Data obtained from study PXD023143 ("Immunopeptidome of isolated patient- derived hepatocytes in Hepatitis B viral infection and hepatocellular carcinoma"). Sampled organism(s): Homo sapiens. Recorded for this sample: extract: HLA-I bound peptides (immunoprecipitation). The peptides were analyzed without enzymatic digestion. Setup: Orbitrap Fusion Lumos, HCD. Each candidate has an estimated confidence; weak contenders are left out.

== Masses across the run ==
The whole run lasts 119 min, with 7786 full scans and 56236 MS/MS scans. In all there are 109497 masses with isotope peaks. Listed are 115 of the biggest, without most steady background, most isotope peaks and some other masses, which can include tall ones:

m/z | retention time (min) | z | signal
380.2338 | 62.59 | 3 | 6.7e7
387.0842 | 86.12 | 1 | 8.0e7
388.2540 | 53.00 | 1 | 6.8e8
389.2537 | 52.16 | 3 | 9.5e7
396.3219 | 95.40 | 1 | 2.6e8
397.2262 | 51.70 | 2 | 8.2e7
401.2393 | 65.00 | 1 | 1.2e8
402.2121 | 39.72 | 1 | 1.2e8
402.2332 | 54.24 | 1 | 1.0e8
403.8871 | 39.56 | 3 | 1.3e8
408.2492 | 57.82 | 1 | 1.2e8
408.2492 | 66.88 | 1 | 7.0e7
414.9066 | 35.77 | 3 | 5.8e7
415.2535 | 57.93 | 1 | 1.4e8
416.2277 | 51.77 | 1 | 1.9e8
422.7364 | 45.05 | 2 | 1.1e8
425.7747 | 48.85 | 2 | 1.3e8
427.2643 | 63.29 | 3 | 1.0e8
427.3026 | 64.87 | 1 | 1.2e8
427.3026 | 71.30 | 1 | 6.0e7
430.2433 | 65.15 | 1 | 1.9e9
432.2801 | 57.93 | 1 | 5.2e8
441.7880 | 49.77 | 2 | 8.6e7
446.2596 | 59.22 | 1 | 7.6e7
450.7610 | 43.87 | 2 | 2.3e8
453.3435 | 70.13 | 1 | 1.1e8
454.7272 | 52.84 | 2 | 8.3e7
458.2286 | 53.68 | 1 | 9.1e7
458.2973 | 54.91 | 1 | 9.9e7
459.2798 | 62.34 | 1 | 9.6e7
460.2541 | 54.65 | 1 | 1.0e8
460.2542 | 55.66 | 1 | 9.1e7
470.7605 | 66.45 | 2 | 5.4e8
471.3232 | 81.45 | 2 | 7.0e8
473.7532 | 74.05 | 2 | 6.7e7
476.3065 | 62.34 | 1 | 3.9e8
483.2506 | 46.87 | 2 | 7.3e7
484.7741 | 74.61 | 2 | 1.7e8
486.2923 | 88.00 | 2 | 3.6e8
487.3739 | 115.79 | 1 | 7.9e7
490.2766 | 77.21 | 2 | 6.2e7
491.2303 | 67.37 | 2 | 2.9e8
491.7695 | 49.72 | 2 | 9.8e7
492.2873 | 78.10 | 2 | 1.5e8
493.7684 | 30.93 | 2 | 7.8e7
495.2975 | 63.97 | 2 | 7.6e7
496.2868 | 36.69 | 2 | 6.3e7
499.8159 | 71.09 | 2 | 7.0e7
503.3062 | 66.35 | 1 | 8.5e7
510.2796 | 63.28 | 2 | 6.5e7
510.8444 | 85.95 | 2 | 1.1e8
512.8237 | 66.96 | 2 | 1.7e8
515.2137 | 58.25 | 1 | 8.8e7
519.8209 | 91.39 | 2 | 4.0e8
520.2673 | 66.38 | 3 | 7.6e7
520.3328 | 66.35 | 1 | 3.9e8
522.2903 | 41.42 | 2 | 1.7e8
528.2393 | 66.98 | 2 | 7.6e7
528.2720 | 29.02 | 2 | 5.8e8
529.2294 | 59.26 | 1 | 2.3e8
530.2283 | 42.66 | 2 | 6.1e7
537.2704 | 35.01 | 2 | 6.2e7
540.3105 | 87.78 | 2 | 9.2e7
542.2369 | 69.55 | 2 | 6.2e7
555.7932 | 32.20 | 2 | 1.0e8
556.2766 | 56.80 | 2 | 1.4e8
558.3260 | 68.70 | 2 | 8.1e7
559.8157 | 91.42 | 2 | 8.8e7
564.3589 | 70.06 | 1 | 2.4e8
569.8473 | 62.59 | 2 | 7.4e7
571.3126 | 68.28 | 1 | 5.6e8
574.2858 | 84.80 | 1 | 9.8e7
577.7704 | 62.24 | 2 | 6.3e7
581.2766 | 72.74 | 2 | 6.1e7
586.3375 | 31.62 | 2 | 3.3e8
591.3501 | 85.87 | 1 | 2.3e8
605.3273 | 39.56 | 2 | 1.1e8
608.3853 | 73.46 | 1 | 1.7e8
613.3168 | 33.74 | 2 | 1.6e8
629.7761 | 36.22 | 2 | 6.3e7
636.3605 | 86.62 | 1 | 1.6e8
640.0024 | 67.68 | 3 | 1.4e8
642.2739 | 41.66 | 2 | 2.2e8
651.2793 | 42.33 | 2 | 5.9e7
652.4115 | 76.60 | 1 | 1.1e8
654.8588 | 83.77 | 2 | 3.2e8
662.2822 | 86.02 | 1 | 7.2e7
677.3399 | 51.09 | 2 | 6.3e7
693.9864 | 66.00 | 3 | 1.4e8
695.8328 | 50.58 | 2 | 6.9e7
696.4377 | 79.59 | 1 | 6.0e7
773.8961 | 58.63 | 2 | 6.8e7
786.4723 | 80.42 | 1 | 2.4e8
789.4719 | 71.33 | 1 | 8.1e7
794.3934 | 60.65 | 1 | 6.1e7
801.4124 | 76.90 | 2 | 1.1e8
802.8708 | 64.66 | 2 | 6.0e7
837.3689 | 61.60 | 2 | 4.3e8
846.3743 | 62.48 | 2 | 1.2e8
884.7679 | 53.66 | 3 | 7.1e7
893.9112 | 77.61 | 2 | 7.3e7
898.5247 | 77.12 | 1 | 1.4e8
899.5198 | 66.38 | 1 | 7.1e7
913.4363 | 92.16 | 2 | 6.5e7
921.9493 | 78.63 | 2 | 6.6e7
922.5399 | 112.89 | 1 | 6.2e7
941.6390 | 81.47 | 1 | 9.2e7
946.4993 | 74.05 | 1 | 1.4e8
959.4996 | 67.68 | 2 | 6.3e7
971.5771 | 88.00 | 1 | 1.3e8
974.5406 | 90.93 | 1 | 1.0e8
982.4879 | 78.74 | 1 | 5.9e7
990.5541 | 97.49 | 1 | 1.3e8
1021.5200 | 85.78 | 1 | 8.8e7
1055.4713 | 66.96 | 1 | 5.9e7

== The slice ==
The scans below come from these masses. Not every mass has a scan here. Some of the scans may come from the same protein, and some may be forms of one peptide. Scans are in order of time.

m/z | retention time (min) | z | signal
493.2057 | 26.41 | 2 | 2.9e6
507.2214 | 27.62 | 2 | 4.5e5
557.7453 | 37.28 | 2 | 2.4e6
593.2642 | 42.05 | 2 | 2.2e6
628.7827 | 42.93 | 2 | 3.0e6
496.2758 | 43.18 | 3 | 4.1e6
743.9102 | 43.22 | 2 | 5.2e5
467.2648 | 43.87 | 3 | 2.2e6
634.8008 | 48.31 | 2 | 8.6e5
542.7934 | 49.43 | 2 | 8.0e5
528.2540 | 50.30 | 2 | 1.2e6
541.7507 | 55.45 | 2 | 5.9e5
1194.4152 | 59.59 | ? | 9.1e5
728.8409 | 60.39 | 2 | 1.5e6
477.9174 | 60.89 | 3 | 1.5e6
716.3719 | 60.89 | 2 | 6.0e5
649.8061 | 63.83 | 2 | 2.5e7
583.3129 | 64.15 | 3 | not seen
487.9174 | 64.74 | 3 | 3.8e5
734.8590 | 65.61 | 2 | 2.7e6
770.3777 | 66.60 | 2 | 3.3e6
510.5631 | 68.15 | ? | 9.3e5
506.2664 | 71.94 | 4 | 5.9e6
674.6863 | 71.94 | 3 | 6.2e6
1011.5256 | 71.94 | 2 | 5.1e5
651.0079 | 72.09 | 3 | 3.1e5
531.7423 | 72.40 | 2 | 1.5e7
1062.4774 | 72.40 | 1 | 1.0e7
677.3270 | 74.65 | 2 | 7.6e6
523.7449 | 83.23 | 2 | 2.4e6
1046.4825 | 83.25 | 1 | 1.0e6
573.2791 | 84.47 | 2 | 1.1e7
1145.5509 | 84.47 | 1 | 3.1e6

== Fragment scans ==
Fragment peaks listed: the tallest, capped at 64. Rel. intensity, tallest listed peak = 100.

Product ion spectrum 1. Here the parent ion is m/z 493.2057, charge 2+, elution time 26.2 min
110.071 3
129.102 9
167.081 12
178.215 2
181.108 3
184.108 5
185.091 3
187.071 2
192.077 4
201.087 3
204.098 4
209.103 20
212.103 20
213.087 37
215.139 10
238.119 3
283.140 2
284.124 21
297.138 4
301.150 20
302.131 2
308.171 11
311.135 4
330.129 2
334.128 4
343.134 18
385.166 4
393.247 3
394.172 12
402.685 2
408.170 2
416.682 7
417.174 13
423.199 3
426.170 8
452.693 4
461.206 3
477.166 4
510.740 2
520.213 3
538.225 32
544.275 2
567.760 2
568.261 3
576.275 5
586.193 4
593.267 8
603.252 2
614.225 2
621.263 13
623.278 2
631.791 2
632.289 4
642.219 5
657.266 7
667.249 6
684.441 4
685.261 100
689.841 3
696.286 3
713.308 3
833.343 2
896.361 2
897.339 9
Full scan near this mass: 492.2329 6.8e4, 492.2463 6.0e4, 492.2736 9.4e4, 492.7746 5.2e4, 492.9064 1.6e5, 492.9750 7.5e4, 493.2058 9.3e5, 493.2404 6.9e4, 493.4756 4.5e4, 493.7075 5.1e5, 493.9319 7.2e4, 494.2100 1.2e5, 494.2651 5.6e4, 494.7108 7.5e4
Hits:
* AHVDDM[Oxidation]PNA - near certain
From: Hemoglobin subunit alpha (HBA1, P69905) (or a close relative)
Labelled peaks: imm(H) 110.071; a2 181.108; y2-NH3 187.071; y2 204.098; b2 209.103; b4²⁺ 212.103; y3-H2O 283.140; y3-NH3 284.124; y3 301.150; b3 308.171; VDD internal 330.129; b6-H2O²⁺ 334.128; b6²⁺ 343.134; b4 423.199; p-CH4SO²⁺ 461.206; VDDM[Oxidation] internal 477.166; b5-H2O 520.213; b5 538.225; b6-CH4SO 621.263; a6 657.266; b6-H2O 667.249; b6 685.261; y7-CH4SO 713.308; b8 896.361; y8-NH3 897.339

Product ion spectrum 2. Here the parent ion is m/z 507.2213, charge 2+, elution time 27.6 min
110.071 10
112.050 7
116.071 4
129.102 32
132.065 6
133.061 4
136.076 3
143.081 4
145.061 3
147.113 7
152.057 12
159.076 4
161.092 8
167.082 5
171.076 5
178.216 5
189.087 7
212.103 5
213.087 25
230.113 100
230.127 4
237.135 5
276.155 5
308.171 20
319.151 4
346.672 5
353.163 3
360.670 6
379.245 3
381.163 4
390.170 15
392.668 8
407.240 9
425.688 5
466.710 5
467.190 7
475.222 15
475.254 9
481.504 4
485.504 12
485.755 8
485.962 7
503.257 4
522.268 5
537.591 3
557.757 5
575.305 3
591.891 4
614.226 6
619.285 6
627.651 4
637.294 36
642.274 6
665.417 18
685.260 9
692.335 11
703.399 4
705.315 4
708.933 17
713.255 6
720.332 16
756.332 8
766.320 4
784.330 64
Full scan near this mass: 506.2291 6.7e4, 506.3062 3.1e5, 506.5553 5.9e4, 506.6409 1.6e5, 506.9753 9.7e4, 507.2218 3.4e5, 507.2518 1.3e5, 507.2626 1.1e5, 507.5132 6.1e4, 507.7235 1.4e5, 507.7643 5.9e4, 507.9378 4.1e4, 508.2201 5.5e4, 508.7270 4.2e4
Hits:
* VAHVDDM[Oxidation]PN - near certain
From: Hemoglobin subunit alpha (HBA1, P69905) (or a close relative)
Labelled peaks: imm(H) 110.071; y1 133.061; y2-H2O 212.103; y2-NH3 213.087; y2 230.113; HV internal 237.135; b3 308.171; b6²⁺ 319.151; a4 379.245; b7²⁺ 392.668; b4 407.240; HVDD internal 467.190; p-CH4SO²⁺ 475.222; b5 522.268; b6-H2O 619.285; b6 637.294; y6-CH4SO 642.274; b7-CH4SO 720.332; a7 756.332; b7-H2O 766.320; b7 784.330

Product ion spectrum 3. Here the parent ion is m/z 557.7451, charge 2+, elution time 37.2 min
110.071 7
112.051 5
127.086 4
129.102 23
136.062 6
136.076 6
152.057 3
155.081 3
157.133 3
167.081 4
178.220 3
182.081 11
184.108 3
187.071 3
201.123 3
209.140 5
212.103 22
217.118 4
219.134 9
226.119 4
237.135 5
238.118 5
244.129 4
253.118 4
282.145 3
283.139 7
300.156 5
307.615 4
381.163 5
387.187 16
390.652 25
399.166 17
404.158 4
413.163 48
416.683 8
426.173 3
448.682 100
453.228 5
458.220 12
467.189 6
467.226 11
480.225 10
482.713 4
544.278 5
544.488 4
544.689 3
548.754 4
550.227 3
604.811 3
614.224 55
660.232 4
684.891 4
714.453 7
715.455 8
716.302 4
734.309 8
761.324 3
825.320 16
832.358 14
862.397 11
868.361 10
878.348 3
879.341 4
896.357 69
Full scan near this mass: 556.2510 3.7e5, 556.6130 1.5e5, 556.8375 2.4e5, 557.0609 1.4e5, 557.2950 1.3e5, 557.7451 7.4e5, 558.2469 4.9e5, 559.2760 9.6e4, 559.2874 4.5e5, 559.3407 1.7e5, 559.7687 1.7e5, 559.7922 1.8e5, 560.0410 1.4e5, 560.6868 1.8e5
Hits:
* HVDDM[Oxidation]PNALS - near certain
From: Hemoglobin subunit alpha (HBA1, P69905) (or a close relative)
Labelled peaks: imm(H) 110.071; PN-CO internal 184.108; y2-H2O 201.123; a2 209.140; PN internal 212.103; y2 219.134; b2 237.135; PNA internal 283.139; b5²⁺ 307.615; y4-NH3 387.187; b7-H2O²⁺ 404.158; b7²⁺ 413.163; b8²⁺ 448.682; b4 467.189; b5-CH4SO 550.227; b5 614.224; b7-CH4SO 761.324; b7 825.320; b8-CH4SO 832.358; a8 868.361; y8 878.348; b8 896.357

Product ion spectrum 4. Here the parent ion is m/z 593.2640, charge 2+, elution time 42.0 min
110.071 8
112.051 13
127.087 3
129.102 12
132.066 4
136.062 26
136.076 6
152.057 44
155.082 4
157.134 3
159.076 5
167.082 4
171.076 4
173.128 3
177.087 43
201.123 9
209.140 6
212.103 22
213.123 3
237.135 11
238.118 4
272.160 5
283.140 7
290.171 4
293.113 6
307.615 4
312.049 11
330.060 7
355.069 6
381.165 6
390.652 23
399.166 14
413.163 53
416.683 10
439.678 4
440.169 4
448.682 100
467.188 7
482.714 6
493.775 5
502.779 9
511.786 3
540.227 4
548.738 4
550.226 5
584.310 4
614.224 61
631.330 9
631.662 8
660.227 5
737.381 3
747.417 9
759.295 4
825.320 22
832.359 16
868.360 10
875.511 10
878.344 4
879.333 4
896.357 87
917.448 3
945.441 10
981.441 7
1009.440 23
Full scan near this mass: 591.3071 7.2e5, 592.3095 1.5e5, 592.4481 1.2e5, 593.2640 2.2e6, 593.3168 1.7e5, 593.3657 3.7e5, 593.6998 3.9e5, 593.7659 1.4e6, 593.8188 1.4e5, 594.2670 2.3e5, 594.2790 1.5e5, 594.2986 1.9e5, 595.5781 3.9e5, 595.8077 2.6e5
Compared with scan 3, the neutral mass is about 71.04 Da heavier. Recurring here: that scan's b2, b4, b5, b5²⁺, b7, b7²⁺, b8 and b8²⁺. Shifted by that mass: scan 3's y2 to 290.171 (y3 here).
Hits:
* HVDDM[Oxidation]PNALSA - near certain
From: Hemoglobin subunit alpha (HBA1, P69905) (or a close relative)
Labelled peaks: imm(H) 110.071; y2-H2O 159.076; LS-CO internal 173.128; y2 177.087; LS internal 201.123; a2 209.140; PN internal 212.103; b2 237.135; y3-H2O 272.160; PNA internal 283.140; y3 290.171; b5²⁺ 307.615; b7²⁺ 413.163; b8-H2O²⁺ 439.678; b8-NH3²⁺ 440.169; b8²⁺ 448.682; b4 467.188; b10-NH3²⁺ 540.227; b10²⁺ 548.738; b5-CH4SO 550.226; b5 614.224; b7 825.320; b8-CH4SO 832.359; a8 868.360; b8-H2O 878.344; b8-NH3 879.333; b8 896.357; b9-CH4SO 945.441; a9 981.441; b9 1009.440

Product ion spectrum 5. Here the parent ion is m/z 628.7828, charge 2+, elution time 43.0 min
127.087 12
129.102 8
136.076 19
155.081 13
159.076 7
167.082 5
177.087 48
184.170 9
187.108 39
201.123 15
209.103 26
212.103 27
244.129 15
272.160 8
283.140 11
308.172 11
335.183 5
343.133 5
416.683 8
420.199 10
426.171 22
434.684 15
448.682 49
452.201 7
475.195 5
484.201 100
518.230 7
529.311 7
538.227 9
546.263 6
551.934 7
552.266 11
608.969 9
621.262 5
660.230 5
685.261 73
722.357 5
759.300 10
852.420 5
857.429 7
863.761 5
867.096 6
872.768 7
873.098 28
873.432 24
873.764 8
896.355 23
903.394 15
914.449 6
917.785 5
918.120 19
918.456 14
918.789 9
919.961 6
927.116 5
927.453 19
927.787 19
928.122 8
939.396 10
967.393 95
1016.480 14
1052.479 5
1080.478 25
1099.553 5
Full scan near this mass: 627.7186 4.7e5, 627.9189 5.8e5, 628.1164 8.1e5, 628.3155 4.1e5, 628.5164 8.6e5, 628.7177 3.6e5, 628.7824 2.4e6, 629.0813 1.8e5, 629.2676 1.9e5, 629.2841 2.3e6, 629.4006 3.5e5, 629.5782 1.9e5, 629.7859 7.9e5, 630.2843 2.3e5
Compared with scan 4, this peptide measures about 71.04 Da heavier. Shared peaks include that scan's y2. Moved by the same mass, divided by the ion's charge: scan 4's b2 to 308.172 (b3 here), b4 to 538.227 (b5 here), b5 to 685.261 (b6 here), b5²⁺ to 343.133 (b6²⁺ here), b7 to 896.355 (b8 here).
Hits:
* AHVDDM[Oxidation]PNALSA - near certain
From: Hemoglobin subunit alpha (HBA1, P69905) (or a close relative)
Labelled peaks: y2-H2O 159.076; y2 177.087; LS internal 201.123; b2 209.103; PN internal 212.103; y3-H2O 272.160; PNA internal 283.140; b3 308.172; b6²⁺ 343.133; b8²⁺ 448.682; b9-H2O²⁺ 475.195; b9²⁺ 484.201; b5 538.227; b6-CH4SO 621.262; b6 685.261; b8 896.355; b9-CH4SO 903.394; a9 939.396; b9 967.393; b10-CH4SO 1016.480; a10 1052.479; b10 1080.478

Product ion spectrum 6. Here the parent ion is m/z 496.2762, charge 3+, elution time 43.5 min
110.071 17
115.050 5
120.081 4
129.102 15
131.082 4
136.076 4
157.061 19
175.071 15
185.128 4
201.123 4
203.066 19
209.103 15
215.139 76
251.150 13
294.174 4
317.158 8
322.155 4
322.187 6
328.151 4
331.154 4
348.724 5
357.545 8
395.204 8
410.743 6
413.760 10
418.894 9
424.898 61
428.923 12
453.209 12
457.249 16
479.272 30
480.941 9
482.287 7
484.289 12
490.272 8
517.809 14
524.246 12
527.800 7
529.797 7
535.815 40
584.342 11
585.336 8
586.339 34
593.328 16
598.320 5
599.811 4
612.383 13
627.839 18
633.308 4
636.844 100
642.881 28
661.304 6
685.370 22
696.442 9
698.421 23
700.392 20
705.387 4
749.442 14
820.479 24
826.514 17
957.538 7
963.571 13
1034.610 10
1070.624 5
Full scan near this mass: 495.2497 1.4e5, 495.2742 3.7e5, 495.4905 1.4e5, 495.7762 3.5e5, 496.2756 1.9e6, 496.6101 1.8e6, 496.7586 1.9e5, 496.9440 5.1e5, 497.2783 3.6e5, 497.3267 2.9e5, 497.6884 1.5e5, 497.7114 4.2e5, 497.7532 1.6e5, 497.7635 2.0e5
Hits:
* SDLHAHKLRVDPV - near certain
From: Hemoglobin subunit alpha (HBA1, P69905) (or a close relative)
Labelled peaks: imm(H) 110.071; a2 175.071; b2 203.066; HA internal 209.103; y2 215.139; LH internal 251.150; b6-H2O²⁺ 322.155; LHA internal 322.187; b6²⁺ 331.154; b7²⁺ 395.204; y7²⁺ 413.760; y11³⁺ 428.923; b4 453.209; y8²⁺ 482.287; LRVD internal 484.289; p-H2O³⁺ 490.272; y9²⁺ 517.809; b5 524.246; b9²⁺ 529.797; y5 585.336; y10²⁺ 586.339; b11-H2O²⁺ 627.839; a6 633.308; b11²⁺ 636.844; y11²⁺ 642.881; b6 661.304; b12²⁺ 685.370; y6 698.421; y12²⁺ 700.392; y7 826.514; y8 963.571; y9 1034.610

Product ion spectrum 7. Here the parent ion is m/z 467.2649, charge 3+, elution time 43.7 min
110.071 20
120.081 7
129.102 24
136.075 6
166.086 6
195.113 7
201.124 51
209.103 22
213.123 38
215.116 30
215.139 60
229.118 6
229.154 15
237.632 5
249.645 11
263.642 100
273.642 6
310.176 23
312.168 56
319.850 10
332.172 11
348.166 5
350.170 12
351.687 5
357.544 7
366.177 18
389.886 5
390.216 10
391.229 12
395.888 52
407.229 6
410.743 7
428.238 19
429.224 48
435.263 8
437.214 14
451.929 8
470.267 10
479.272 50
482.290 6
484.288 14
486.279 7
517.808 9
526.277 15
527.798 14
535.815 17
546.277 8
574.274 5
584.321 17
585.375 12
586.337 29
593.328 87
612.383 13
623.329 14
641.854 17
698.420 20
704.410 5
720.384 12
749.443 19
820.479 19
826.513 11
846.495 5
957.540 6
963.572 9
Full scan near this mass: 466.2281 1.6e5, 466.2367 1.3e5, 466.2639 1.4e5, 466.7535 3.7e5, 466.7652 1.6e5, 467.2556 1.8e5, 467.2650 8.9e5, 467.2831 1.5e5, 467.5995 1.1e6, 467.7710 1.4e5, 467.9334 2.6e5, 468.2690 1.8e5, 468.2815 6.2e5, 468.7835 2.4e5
Compared with scan 6, the neutral mass is about 87.03 Da lighter. Shared peaks include that scan's y2, y6, y7, y8, y8²⁺, y9²⁺ and y10²⁺. Shifted by that mass, divided by the ion's charge: that scan's b4 to 366.177 (b3 here), b5 to 437.214 (b4 here), b6 to 574.274 (b5 here), b7²⁺ to 351.687 (b6²⁺ here), b9²⁺ to 486.279 (b8²⁺ here).
Hits:
* DLHAHKLRVDPV - near certain
From: Hemoglobin subunit alpha (HBA1, P69905) (or a close relative)
Labelled peaks: imm(H) 110.071; a2 201.124; y2 215.139; b2 229.118; b3-H2O 348.166; b6²⁺ 351.687; b3 366.177; y10³⁺ 391.229; b4 437.214; y8²⁺ 482.290; LRVD internal 484.288; b8²⁺ 486.279; y9²⁺ 517.808; b9²⁺ 535.815; a5 546.277; b5 574.274; b10-H2O²⁺ 584.321; y10²⁺ 586.337; b10²⁺ 593.328; b11²⁺ 641.854; y6 698.420; y7 826.513; y8 963.572

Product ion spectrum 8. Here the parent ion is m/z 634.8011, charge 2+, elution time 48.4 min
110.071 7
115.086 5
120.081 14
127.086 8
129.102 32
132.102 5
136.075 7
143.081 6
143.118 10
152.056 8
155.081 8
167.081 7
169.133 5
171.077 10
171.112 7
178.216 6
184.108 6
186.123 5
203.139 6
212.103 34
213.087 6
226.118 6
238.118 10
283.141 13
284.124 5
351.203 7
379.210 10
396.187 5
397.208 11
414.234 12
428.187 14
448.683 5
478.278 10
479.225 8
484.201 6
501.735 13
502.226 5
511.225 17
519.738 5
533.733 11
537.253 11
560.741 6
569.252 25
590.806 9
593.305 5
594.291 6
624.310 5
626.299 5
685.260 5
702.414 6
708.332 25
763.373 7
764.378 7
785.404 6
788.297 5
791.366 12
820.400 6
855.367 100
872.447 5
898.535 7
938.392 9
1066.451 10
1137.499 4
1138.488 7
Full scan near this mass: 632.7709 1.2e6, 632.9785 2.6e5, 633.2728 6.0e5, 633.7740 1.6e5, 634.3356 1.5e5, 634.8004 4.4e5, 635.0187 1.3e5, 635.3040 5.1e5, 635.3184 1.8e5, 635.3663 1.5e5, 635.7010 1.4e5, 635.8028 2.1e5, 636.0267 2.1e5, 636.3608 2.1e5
Hits:
* AVAHVDDM[Oxidation]PNAL - near certain
From: Hemoglobin subunit alpha (HBA1, P69905) (or a close relative)
Labelled peaks: imm(H) 110.071; y1 132.102; a2 143.118; b2 171.112; PN-CO internal 184.108; y2 203.139; PN internal 212.103; PNA internal 283.141; b4 379.210; y4-NH3 397.208; y4 414.234; b8²⁺ 428.187; b5 478.278; b10²⁺ 533.733; b11-NH3²⁺ 560.741; b11²⁺ 569.252; b6 593.305; b7 708.332; b8-CH4SO 791.366; b8 855.367; b10 1066.451; b11 1137.499

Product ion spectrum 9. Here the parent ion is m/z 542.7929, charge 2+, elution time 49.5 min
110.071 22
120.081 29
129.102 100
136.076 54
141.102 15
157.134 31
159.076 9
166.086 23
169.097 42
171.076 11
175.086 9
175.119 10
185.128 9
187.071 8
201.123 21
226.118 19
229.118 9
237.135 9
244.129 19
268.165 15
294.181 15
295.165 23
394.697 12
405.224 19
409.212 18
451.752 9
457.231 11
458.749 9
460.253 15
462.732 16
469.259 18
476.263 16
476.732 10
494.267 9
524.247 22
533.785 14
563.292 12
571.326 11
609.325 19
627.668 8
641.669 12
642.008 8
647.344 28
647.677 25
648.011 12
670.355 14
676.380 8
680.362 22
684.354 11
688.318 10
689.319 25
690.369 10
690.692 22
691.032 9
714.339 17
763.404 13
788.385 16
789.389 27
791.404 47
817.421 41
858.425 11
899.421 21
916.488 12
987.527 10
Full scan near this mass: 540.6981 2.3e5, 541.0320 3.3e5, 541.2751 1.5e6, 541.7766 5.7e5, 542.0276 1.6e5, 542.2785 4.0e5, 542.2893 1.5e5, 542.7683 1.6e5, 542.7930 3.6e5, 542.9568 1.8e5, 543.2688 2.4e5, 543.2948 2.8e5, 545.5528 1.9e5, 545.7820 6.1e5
Hits:
* PAVHASLDKF - near certain
From: Hemoglobin subunit alpha (HBA1, P69905) (or a close relative)
Labelled peaks: imm(H) 110.071; imm(F) 120.081; a2 141.102; y1 166.086; b2 169.097; b3 268.165; y2 294.181; b4 405.224; y3 409.212; y8²⁺ 458.749; b9²⁺ 460.253; b5 476.263; y9²⁺ 494.267; p-H2O²⁺ 533.785; b6 563.292; y5 609.325; b7 676.380; y6 680.362; b8 791.404; y7 817.421; y8 916.488; y9 987.527

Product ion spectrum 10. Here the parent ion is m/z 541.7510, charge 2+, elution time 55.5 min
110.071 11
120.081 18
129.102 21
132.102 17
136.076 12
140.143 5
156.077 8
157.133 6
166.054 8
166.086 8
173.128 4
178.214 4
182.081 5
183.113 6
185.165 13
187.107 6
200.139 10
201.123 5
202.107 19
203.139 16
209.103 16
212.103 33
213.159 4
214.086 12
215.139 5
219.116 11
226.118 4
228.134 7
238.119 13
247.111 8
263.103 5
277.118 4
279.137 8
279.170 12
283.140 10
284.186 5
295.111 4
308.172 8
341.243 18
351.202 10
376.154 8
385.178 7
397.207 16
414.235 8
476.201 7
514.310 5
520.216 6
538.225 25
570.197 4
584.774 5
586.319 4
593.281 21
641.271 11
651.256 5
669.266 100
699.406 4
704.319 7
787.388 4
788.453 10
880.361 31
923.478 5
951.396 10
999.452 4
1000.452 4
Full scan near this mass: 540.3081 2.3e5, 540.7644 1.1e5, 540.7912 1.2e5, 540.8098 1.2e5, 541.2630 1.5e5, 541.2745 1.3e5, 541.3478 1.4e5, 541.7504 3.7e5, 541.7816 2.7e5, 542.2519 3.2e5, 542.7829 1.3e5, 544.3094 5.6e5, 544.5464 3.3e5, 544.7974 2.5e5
Against scan 1, this peptide measures about 97.09 Da heavier. Shared peaks include that scan's b2, b3 and b5.
Hits:
* AHVDDMPNAL - near certain
From: Hemoglobin subunit alpha (HBA1, P69905) (or a close relative)
Labelled peaks: imm(H) 110.071; y1 132.102; y2 203.139; b2 209.103; PNA internal 283.140; b3 308.172; y4-NH3 397.207; y4 414.235; b9²⁺ 476.201; b5-H2O 520.216; b5 538.225; a6 641.271; b6-H2O 651.256; b6 669.266; b8 880.361; b9 951.396

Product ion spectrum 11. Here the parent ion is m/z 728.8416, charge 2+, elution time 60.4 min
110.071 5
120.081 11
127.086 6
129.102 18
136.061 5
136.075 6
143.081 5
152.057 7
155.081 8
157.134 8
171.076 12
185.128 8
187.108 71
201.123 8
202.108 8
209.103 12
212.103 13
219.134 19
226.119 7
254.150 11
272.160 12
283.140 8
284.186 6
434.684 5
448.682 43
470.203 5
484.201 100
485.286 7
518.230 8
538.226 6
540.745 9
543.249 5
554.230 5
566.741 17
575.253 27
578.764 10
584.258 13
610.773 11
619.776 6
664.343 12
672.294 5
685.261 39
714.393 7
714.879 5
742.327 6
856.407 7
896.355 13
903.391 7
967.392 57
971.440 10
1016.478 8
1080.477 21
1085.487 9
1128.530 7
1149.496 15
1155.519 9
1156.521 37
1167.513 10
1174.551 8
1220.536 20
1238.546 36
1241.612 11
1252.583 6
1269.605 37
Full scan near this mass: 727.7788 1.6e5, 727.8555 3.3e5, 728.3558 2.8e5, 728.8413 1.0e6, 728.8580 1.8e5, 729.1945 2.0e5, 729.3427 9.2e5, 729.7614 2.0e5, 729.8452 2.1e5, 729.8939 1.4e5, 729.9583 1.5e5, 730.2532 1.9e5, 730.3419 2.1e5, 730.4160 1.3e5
Against scan 5, this peptide measures about 200.12 Da heavier. Shared peaks include scan 5's b2, b5, b6, b8, b8²⁺, b9, b9²⁺ and b10.
Hits:
* AHVDDM[Oxidation]PNALSALS - near certain
From: Hemoglobin subunit alpha (HBA1, P69905) (or a close relative)
Labelled peaks: imm(H) 110.071; AL-CO internal 157.134; AL internal 185.128; y2-H2O 201.123; b2 209.103; PN internal 212.103; y2 219.134; y3-H2O 272.160; PNA internal 283.140; b8²⁺ 448.682; b9²⁺ 484.201; b5 538.226; b10²⁺ 540.745; b11-H2O²⁺ 575.253; b11²⁺ 584.258; b12-H2O²⁺ 610.773; b12²⁺ 619.776; b6 685.261; b8 896.355; b9-CH4SO 903.391; b9 967.392; y10-H2O 1016.478; b10 1080.477; b11 1167.513; b12-CH4SO 1174.551; b12-H2O 1220.536; b12 1238.546

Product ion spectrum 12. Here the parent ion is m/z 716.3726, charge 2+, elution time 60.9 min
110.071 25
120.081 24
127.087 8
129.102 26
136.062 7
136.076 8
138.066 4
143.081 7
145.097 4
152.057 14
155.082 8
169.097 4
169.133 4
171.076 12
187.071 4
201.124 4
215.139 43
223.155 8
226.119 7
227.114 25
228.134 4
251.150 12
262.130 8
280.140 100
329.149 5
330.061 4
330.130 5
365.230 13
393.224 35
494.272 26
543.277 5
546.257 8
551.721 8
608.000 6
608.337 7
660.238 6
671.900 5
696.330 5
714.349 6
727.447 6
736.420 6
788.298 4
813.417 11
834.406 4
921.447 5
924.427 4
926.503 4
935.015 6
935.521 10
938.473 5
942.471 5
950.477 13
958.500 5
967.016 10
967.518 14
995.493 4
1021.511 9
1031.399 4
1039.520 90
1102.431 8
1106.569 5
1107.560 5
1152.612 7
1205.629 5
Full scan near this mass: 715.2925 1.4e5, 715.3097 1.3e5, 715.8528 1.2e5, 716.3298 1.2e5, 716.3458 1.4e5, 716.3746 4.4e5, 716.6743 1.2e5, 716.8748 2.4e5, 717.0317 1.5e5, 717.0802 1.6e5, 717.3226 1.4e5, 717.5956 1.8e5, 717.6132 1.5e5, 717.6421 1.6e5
Hits:
* AAHLPAEFTPAVHA - near certain
From: Hemoglobin subunit alpha (HBA1, P69905) (or a close relative)
Labelled peaks: imm(H) 110.071; imm(F) 120.081; b2 143.081; PA internal 169.097; HL-CO internal 223.155; y2 227.114; HL internal 251.150; b3-H2O 262.130; b3 280.140; a4 365.230; b4 393.224; y5 494.272; PAEFT internal 546.257; b9 938.473; y9 942.471; y10-H2O 1021.511; y10 1039.520; b11 1106.569; y11 1152.612; b12 1205.629

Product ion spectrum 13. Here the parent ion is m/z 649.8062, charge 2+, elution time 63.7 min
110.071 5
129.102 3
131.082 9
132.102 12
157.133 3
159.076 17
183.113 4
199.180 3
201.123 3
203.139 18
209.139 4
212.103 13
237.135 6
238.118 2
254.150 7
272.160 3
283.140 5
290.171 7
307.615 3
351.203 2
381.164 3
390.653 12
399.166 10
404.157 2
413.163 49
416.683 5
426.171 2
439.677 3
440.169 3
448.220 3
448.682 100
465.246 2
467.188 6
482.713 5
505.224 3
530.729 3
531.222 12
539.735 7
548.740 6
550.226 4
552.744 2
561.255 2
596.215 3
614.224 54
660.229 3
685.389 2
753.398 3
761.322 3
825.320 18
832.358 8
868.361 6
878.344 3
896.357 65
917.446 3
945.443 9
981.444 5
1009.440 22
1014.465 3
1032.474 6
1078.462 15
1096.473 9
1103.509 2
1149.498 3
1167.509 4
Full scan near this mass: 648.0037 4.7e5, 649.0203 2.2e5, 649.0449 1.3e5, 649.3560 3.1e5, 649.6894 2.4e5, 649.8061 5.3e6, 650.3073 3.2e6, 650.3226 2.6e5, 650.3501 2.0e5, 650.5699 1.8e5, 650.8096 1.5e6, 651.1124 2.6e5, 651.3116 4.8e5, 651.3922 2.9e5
Against scan 4, this peptide measures about 113.08 Da heavier. Shared peaks include scan 4's b4, b5, b7, b7²⁺, b8, b8²⁺, b9 and b10²⁺. Moved by the same mass: that scan's y2 to 290.171 (y3 here).
Hits:
* HVDDM[Oxidation]PNALSAL - near certain
From: Hemoglobin subunit alpha (HBA1, P69905) (or a close relative)
Labelled peaks: imm(H) 110.071; SA-CO internal 131.082; y1 132.102; SA internal 159.076; LS-H2O internal 183.113; LS internal 201.123; y2 203.139; a2 209.139; PN internal 212.103; b2 237.135; y3-H2O 272.160; PNA internal 283.140; y3 290.171; b7-H2O²⁺ 404.157; b7²⁺ 413.163; b8-H2O²⁺ 439.677; b8-NH3²⁺ 440.169; b8²⁺ 448.682; b4 467.188; b9²⁺ 505.224; b10-H2O²⁺ 539.735; b10²⁺ 548.740; b5-CH4SO 550.226; b5-H2O 596.215; b5 614.224; y7 685.389; b7-CH4SO 761.322; b7 825.320; b8-CH4SO 832.358; a8 868.361; b8-H2O 878.344; b8 896.357; b9-CH4SO 945.443; a9 981.444; b9 1009.440; b10-CH4SO 1032.474; b10-H2O 1078.462; b10 1096.473; b11-CH4SO 1103.509; b11-H2O 1149.498; b11 1167.509

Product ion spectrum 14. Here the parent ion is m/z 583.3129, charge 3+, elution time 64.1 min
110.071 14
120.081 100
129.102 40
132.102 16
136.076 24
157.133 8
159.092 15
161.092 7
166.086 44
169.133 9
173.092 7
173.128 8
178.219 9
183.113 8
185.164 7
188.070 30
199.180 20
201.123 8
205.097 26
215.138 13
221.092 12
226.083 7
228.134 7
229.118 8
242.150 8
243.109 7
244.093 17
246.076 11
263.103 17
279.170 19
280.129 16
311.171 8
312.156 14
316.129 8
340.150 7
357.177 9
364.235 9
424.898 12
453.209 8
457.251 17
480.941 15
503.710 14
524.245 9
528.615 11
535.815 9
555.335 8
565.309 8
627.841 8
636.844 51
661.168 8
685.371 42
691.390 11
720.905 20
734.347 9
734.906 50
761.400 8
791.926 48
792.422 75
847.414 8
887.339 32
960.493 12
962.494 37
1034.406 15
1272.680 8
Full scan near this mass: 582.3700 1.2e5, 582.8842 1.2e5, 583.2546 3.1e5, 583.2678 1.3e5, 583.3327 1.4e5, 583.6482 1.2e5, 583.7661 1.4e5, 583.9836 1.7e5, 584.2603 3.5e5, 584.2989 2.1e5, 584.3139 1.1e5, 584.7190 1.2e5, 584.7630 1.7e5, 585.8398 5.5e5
Compared with scan 6, this peptide measures about 261.11 Da heavier. Shared peaks include that scan's b4, b5, b11²⁺ and b12²⁺.
Hits:
* SDLHAHKLRVDPVNF - very likely
From: Hemoglobin subunit alpha (HBA1, P69905) (or a close relative)
Labelled peaks: imm(H) 110.071; imm(F) 120.081; y1 166.086; y2-NH3 263.103; y2 280.129; PVN internal 311.171; VDP internal 312.156; b4 453.209; b5 524.245; b11-H2O²⁺ 627.841; b11²⁺ 636.844; b12²⁺ 685.371; b13²⁺ 734.906; b14²⁺ 791.926; b14²⁺ iso1 792.422; b11 1272.680

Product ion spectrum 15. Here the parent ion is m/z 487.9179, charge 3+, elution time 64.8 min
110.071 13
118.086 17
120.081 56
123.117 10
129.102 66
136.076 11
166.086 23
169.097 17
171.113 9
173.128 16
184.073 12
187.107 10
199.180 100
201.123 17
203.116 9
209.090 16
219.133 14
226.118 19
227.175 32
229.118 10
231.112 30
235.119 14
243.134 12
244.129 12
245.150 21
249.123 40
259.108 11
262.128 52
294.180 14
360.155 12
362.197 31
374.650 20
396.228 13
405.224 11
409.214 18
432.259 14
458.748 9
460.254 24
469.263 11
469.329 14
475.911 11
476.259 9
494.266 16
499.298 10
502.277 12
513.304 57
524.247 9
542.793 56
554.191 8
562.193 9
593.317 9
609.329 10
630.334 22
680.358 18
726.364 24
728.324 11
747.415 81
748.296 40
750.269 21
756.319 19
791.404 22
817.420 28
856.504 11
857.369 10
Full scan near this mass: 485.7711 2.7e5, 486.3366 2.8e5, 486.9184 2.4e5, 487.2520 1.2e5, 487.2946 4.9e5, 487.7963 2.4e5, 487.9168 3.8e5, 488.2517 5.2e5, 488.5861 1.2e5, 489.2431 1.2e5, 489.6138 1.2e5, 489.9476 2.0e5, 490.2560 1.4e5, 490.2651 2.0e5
Against scan 9, the neutral mass is about 377.16 Da heavier. The peaks in common include scan 9's y1, y2, y5, y6, y7, y8²⁺ and y9²⁺.
Hits:
* EFTPAVHASLDKF - near certain
From: Hemoglobin subunit alpha (HBA1, P69905) (or a close relative)
Labelled peaks: imm(H) 110.071; imm(F) 120.081; y1 166.086; a2 249.123; b2-H2O 259.108; y2 294.180; b3-H2O 360.155; y10³⁺ 362.197; PAVH internal 405.224; y8²⁺ 458.748; PAVHA internal 476.259; y9²⁺ 494.266; y10²⁺ 542.793; y11²⁺ 593.317; y5 609.329; y6 680.358; y7 817.420

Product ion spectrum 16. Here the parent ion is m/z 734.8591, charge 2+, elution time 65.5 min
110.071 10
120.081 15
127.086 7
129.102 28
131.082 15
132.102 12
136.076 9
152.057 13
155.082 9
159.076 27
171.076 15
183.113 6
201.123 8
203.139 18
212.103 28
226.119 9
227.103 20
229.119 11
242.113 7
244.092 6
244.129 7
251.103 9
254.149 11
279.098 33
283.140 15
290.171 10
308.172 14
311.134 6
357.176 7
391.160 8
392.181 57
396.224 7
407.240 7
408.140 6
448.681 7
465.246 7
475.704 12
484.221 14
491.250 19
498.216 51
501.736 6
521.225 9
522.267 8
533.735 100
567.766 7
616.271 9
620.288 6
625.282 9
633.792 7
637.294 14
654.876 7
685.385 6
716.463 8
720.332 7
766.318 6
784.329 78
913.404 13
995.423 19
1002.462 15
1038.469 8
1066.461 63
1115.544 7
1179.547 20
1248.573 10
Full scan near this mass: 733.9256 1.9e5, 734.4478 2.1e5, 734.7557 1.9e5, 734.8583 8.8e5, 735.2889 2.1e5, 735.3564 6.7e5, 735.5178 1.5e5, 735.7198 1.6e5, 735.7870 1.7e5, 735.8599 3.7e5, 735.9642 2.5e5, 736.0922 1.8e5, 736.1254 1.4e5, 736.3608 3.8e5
Relative to scan 13, this peptide measures about 170.11 Da heavier. The peaks in common include that scan's y1, y2, y3 and y7. Moved by the same mass, divided by the ion's charge: that scan's b2 to 407.240 (b4 here), b4 to 637.294 (b6 here), b5 to 784.329 (b7 here), b7 to 995.423 (b9 here), b7²⁺ to 498.216 (b9²⁺ here).
Hits:
* VAHVDDM[Oxidation]PNALSAL - near certain
From: Hemoglobin subunit alpha (HBA1, P69905) (or a close relative)
Labelled peaks: imm(H) 110.071; SA-CO internal 131.082; y1 132.102; SA internal 159.076; LS-H2O internal 183.113; LS internal 201.123; y2 203.139; PN internal 212.103; PNA internal 283.140; y3 290.171; b3 308.172; PNAL internal 396.224; b4 407.240; b9²⁺ 498.216; b5 522.267; b10²⁺ 533.735; b12-NH3²⁺ 625.282; b12²⁺ 633.792; b6 637.294; y7 685.385; b7-CH4SO 720.332; b7-H2O 766.318; b7 784.329; b9 995.423; b10-CH4SO 1002.462; a10 1038.469; b10 1066.461; b11-CH4SO 1115.544; b11 1179.547; b12-H2O 1248.573

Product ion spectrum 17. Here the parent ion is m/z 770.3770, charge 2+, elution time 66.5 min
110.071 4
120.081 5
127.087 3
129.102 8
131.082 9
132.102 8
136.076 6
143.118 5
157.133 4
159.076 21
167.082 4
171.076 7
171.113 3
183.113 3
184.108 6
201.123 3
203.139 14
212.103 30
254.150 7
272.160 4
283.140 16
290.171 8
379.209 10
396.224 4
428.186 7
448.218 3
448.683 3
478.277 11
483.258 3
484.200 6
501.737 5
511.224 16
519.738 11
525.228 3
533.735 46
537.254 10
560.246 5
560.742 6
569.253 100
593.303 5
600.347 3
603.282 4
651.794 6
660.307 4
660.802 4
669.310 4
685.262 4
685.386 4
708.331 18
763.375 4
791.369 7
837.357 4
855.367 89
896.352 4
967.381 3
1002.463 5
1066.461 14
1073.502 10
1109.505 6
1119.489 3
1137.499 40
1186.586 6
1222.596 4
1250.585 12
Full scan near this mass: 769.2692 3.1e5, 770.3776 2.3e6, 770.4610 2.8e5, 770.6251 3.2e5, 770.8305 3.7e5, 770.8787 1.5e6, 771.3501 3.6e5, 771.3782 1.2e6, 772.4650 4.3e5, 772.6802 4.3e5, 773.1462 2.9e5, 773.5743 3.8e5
Against scan 16, the neutral mass is about 71.04 Da heavier. Shared peaks include scan 16's y1, y2, y3 and y7. Shifted by that mass: scan 16's b3 to 379.209 (b4 here), b4 to 478.277 (b5 here), b5 to 593.303 (b6 here), b6 to 708.331 (b7 here), b7 to 855.367 (b8 here).
Hits:
* AVAHVDDM[Oxidation]PNALSAL - near certain
From: Hemoglobin subunit alpha (HBA1, P69905) (or a close relative)
Labelled peaks: imm(H) 110.071; SA-CO internal 131.082; y1 132.102; a2 143.118; SA internal 159.076; b2 171.113; LS-H2O internal 183.113; PN-CO internal 184.108; LS internal 201.123; y2 203.139; PN internal 212.103; y3-H2O 272.160; PNA internal 283.140; y3 290.171; b4 379.209; PNAL internal 396.224; b8²⁺ 428.186; b5 478.277; PNALS internal 483.258; b10²⁺ 533.735; b11-H2O²⁺ 560.246; b11-NH3²⁺ 560.742; b11²⁺ 569.253; b6 593.303; b13-H2O²⁺ 660.307; b13-NH3²⁺ 660.802; b13²⁺ 669.310; y7 685.386; b7 708.331; b8-CH4SO 791.369; b8-H2O 837.357; b8 855.367; b10-CH4SO 1002.463; b10 1066.461; b11-CH4SO 1073.502; a11 1109.505; b11-H2O 1119.489; b11 1137.499; b12-CH4SO 1186.586; a12 1222.596; b12 1250.585

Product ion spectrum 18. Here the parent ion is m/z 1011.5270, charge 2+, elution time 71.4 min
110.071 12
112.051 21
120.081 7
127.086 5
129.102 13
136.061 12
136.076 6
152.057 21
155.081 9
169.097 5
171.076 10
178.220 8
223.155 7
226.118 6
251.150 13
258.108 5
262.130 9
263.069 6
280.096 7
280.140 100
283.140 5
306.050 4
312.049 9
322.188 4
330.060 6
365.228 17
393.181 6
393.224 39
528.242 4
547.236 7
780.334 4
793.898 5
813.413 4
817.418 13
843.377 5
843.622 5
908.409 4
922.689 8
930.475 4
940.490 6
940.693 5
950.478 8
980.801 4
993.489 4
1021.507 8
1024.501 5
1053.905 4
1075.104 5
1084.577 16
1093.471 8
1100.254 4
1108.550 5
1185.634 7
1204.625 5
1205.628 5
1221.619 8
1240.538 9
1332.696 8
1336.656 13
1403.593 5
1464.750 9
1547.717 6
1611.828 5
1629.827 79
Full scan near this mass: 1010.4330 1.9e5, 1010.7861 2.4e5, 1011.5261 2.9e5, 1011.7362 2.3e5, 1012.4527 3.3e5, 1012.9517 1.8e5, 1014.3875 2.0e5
Compared with scan 12, the neutral mass is about 590.31 Da heavier. The peaks in common include scan 12's b3, b4 and b12. Shifted by that mass: scan 12's y2 to 817.418 (y7 here), y5 to 1084.577 (y10 here), y10 to 1629.827 (y15 here).
Hits:
* AAHLPAEFTPAVHASLDKF - very likely
From: Hemoglobin subunit alpha (HBA1, P69905) (or a close relative)
Labelled peaks: imm(H) 110.071; imm(F) 120.081; PA internal 169.097; HL-CO internal 223.155; HL internal 251.150; b3-H2O 262.130; b3 280.140; AHL internal 322.188; a4 365.228; b4 393.224; y7 817.418; y17²⁺ 940.490; y10 1084.577; y11 1185.634; b12 1205.628; y12 1332.696; y15-H2O 1611.828; y15 1629.827
Likely co-fragmented peptide: AQHDEAQQNAFYQVLNM[Oxidation] (2+), giving y2 280.096; y3 393.181; b10 1093.471; b11 1240.538; b12 1403.593

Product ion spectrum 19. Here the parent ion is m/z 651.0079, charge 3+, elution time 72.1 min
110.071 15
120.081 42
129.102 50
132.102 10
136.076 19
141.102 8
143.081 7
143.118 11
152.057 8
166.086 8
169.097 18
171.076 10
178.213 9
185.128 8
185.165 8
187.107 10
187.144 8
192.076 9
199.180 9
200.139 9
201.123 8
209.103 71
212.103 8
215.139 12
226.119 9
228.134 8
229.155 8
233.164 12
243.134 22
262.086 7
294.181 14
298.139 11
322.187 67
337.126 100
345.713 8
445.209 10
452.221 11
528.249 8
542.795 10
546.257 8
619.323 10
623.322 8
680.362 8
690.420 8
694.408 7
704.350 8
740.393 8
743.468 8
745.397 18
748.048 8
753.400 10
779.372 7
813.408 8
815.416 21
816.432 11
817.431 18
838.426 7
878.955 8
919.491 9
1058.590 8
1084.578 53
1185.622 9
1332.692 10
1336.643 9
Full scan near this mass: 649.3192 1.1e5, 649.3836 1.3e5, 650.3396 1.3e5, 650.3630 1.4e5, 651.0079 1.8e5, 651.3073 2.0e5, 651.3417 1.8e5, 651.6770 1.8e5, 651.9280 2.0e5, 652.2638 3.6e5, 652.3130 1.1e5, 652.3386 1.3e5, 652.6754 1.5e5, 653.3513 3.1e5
Relative to scan 18, this peptide measures about 71.04 Da lighter. The peaks in common include that scan's y10, y11 and y12. Shifted by that mass: scan 18's b3 to 209.103 (b2 here), b4 to 322.187 (b3 here).
Hits:
* AHLPAEFTPAVHASLDKF - near certain
From: Hemoglobin subunit alpha (HBA1, P69905) (or a close relative)
Labelled peaks: imm(H) 110.071; imm(F) 120.081; y1 166.086; b2 209.103; y2 294.181; PAE internal 298.139; b3 322.187; PAEF internal 445.209; y10²⁺ 542.795; PAEFT internal 546.257; b6 619.323; y6 680.362; y15²⁺ 815.416; y10 1084.578; y11 1185.622; y12 1332.692

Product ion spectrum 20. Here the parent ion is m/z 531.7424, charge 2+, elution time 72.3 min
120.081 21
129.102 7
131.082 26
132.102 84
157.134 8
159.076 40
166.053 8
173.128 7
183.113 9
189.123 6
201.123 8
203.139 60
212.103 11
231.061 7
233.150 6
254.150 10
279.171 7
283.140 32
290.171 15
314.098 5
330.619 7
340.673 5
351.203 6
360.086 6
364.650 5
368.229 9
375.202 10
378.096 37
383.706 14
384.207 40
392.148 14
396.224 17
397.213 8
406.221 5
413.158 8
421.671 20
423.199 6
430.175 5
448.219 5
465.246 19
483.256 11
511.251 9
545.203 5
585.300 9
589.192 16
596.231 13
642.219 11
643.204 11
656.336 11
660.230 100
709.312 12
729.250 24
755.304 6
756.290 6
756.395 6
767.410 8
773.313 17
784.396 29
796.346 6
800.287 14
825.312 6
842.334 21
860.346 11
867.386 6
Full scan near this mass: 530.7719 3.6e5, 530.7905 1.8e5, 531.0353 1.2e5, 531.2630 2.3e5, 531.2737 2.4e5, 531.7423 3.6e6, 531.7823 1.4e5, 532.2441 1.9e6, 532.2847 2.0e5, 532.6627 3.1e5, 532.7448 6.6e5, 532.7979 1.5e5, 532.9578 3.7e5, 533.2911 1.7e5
Against scan 13, this peptide measures about 236.13 Da lighter. Recurring here: scan 13's y1, y2 and y3. Shifted by that mass: that scan's b4 to 231.061 (b2 here), b5 to 378.096 (b3 here), b7 to 589.192 (b5 here), b8 to 660.230 (b6 here), b9 to 773.313 (b7 here).
Hits:
* DDM[Oxidation]PNALSAL - near certain
From: Hemoglobin subunit alpha (HBA1, P69905) (or a close relative)
Labelled peaks: SA-CO internal 131.082; y1 132.102; SA internal 159.076; LS-CO internal 173.128; LS-H2O internal 183.113; LS internal 201.123; y2 203.139; PN internal 212.103; b2 231.061; PNA internal 283.140; y3 290.171; b3-CH4SO 314.098; b3-H2O 360.086; b3 378.096; PNAL internal 396.224; M[Oxidation]PNA internal 430.175; PNALS internal 483.256; b5 589.192; b6-CH4SO 596.231; b6-H2O 642.219; b6-NH3 643.204; b6 660.230; b7-CH4SO 709.312; b7-H2O 755.304; b7-NH3 756.290; b7 773.313; b8-CH4SO 796.346; b8-H2O 842.334; b8 860.346; b9-CH4SO 867.386

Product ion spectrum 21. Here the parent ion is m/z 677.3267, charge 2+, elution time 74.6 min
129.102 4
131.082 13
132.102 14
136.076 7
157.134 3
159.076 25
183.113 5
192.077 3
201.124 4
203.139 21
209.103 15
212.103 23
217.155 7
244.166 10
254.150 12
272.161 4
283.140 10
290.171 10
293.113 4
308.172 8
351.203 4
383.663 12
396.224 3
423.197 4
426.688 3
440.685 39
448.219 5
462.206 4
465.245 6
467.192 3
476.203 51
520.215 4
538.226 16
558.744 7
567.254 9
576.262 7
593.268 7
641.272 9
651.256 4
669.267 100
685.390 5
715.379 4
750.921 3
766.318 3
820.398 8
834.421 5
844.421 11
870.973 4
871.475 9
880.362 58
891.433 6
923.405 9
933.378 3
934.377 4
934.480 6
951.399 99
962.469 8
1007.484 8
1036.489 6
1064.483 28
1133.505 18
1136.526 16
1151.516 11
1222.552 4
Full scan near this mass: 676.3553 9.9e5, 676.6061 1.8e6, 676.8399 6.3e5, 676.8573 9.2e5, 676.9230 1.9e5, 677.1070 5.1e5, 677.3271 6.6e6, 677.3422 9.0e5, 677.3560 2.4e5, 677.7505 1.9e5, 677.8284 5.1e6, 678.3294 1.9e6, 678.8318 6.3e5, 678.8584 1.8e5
Compared with scan 10, this peptide measures about 271.15 Da heavier. The peaks in common include scan 10's b3, b5, b6, b8, b9, b9²⁺, y1 and y2. Moved by the same mass: scan 10's y4 to 685.390 (y7 here).
Hits:
* AHVDDMPNALSAL - near certain
From: Hemoglobin subunit alpha (HBA1, P69905) (or a close relative)
Labelled peaks: SA-CO internal 131.082; y1 132.102; SA internal 159.076; LS-H2O internal 183.113; LS internal 201.124; y2 203.139; b2 209.103; PN internal 212.103; y3-H2O 272.161; PNA internal 283.140; y3 290.171; b3 308.172; b7²⁺ 383.663; PNAL internal 396.224; b4 423.197; b8²⁺ 440.685; HVDD internal 467.192; b9²⁺ 476.203; b5-H2O 520.215; b5 538.226; b11-H2O²⁺ 567.254; b11²⁺ 576.262; a6 641.272; b6-H2O 651.256; b6 669.267; y7 685.390; b7 766.318; b8 880.362; a9 923.405; b9-NH3 934.377; b9 951.399; a10 1036.489; b10 1064.483; b11-H2O 1133.505; b11 1151.516; b12 1222.552

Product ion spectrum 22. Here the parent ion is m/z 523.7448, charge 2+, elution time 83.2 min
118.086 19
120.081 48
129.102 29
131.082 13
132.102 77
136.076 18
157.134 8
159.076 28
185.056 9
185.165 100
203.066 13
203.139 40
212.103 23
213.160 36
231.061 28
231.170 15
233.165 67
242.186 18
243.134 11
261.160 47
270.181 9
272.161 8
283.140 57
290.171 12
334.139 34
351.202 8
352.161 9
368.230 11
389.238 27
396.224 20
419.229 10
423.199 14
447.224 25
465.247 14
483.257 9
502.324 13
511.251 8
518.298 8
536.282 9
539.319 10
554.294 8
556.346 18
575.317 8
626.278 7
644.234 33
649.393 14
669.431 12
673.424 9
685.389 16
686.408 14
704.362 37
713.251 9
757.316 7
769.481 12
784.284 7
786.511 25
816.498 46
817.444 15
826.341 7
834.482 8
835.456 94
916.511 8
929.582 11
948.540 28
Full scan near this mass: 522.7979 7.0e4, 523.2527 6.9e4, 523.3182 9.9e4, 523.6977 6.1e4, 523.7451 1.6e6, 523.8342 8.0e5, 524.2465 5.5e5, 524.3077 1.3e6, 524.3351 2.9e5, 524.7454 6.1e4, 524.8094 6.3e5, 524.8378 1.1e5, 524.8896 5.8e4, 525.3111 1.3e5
Compared with scan 20, this peptide measures about 16.00 Da lighter. Shared peaks include scan 20's b2, y1, y2 and y3. Shifted by that mass: that scan's b6 to 644.234, b7 to 757.316.
Hits:
* DDMPNALSAL - near certain
From: Hemoglobin subunit alpha (HBA1, P69905) (or a close relative)
Labelled peaks: y1 132.102; a2 203.066; y2 203.139; b2 231.061; y3-H2O 272.161; y3 290.171; b6 644.234; y7 685.389; b7 757.316; b8-H2O 826.341
Likely co-fragmented peptide: VLGEFLKEI (2+), giving b2 213.160; b3 270.181; y3 389.238; y4 502.324; y5 649.393; y7 835.456; b8 916.511; y8 948.540

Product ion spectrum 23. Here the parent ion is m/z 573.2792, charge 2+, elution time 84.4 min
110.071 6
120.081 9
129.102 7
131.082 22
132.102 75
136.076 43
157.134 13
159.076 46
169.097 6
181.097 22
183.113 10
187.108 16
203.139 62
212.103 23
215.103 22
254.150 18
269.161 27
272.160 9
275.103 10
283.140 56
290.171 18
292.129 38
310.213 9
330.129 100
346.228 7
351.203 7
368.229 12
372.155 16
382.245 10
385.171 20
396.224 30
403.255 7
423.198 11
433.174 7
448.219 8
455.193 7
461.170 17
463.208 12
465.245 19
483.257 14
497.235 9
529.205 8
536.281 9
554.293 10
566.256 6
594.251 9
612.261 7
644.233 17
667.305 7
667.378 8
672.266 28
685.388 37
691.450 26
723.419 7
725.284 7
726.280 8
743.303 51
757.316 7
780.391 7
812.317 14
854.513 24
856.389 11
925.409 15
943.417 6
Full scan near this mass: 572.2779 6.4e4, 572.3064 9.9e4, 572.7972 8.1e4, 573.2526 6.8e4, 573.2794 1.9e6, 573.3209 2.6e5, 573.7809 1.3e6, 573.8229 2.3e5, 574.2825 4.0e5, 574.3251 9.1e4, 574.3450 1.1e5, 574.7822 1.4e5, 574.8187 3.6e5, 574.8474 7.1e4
Compared with scan 22, the neutral mass is about 99.07 Da heavier. Recurring here: scan 22's y1, y2, y3 and y7. Moved by the same mass: that scan's b2 to 330.129 (b3 here), b6 to 743.303 (b7 here), b7 to 856.389 (b8 here).
Hits:
* VDDMPNALSAL - near certain
From: Hemoglobin subunit alpha (HBA1, P69905) (or a close relative)
Labelled peaks: SA-CO internal 131.082; y1 132.102; SA internal 159.076; a2 187.108; y2 203.139; PN internal 212.103; b2 215.103; y3-H2O 272.160; PNA internal 283.140; y3 290.171; b3 330.129; PNAL internal 396.224; y4 403.255; a4 433.174; b4 461.170; PNALS internal 483.257; PNALSA internal 554.293; y7-H2O 667.378; b6 672.266; y7 685.388; b7-NH3 726.280; b7 743.303; b8 856.389; b9-H2O 925.409; b9 943.417
Likely co-fragmented peptide: YQYPVIIHL (2+), giving y2 269.161; b2 292.129; y3 382.245; b3 455.193; y6 691.450; y7 854.513

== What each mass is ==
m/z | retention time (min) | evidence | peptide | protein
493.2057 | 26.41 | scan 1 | AHVDDM[Oxidation]PNA | HBA1 (or a close relative)
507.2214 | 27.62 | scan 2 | VAHVDDM[Oxidation]PN | HBA1 (or a close relative)
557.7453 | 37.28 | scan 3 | HVDDM[Oxidation]PNALS | HBA1 (or a close relative)
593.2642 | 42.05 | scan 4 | HVDDM[Oxidation]PNALSA | HBA1 (or a close relative)
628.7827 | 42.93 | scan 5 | AHVDDM[Oxidation]PNALSA | HBA1 (or a close relative)
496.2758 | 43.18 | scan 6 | SDLHAHKLRVDPV | HBA1 (or a close relative)
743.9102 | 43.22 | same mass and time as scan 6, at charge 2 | SDLHAHKLRVDPV | HBA1 (or a close relative)
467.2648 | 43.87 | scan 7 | DLHAHKLRVDPV | HBA1 (or a close relative)
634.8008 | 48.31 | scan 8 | AVAHVDDM[Oxidation]PNAL | HBA1 (or a close relative)
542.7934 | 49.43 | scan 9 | PAVHASLDKF | HBA1 (or a close relative)
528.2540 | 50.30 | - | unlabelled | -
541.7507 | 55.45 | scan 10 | AHVDDMPNAL | HBA1 (or a close relative)
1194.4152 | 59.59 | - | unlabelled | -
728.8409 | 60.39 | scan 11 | AHVDDM[Oxidation]PNALSALS | HBA1 (or a close relative)
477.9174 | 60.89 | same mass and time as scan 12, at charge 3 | AAHLPAEFTPAVHA | HBA1 (or a close relative)
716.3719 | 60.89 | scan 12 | AAHLPAEFTPAVHA | HBA1 (or a close relative)
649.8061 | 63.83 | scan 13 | HVDDM[Oxidation]PNALSAL | HBA1 (or a close relative)
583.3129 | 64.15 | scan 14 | SDLHAHKLRVDPVNF | HBA1 (or a close relative)
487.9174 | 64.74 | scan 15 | EFTPAVHASLDKF | HBA1 (or a close relative)
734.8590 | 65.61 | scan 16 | VAHVDDM[Oxidation]PNALSAL | HBA1 (or a close relative)
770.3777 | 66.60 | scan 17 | AVAHVDDM[Oxidation]PNALSAL | HBA1 (or a close relative)
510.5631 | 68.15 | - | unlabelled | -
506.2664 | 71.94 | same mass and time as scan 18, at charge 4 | AAHLPAEFTPAVHASLDKF | HBA1 (or a close relative)
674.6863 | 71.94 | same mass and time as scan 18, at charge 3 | AAHLPAEFTPAVHASLDKF | HBA1 (or a close relative)
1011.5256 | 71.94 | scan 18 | AAHLPAEFTPAVHASLDKF | HBA1 (or a close relative)
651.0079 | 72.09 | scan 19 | AHLPAEFTPAVHASLDKF | HBA1 (or a close relative)
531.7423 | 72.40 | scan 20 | DDM[Oxidation]PNALSAL | HBA1 (or a close relative)
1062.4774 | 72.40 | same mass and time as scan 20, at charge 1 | DDM[Oxidation]PNALSAL | HBA1 (or a close relative)
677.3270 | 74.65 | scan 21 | AHVDDMPNALSAL | HBA1 (or a close relative)
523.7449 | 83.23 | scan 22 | DDMPNALSAL | HBA1 (or a close relative)
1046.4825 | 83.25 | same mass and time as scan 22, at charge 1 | DDMPNALSAL | HBA1 (or a close relative)
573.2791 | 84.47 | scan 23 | VDDMPNALSAL | HBA1 (or a close relative)
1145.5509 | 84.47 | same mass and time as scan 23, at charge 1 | VDDMPNALSAL | HBA1 (or a close relative)

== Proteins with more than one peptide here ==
- Scans 1, 2, 3, 4, 5, 6, 7, 8, 9, 10, 11, 12, 13, 14, 15, 16, 17, 18, 19, 20, 21, 22 and 23: 22 peptides of Hemoglobin subunit alpha (HBA1, P69905). These scans cover residues 70-99 and 111-129 of its 142 residues.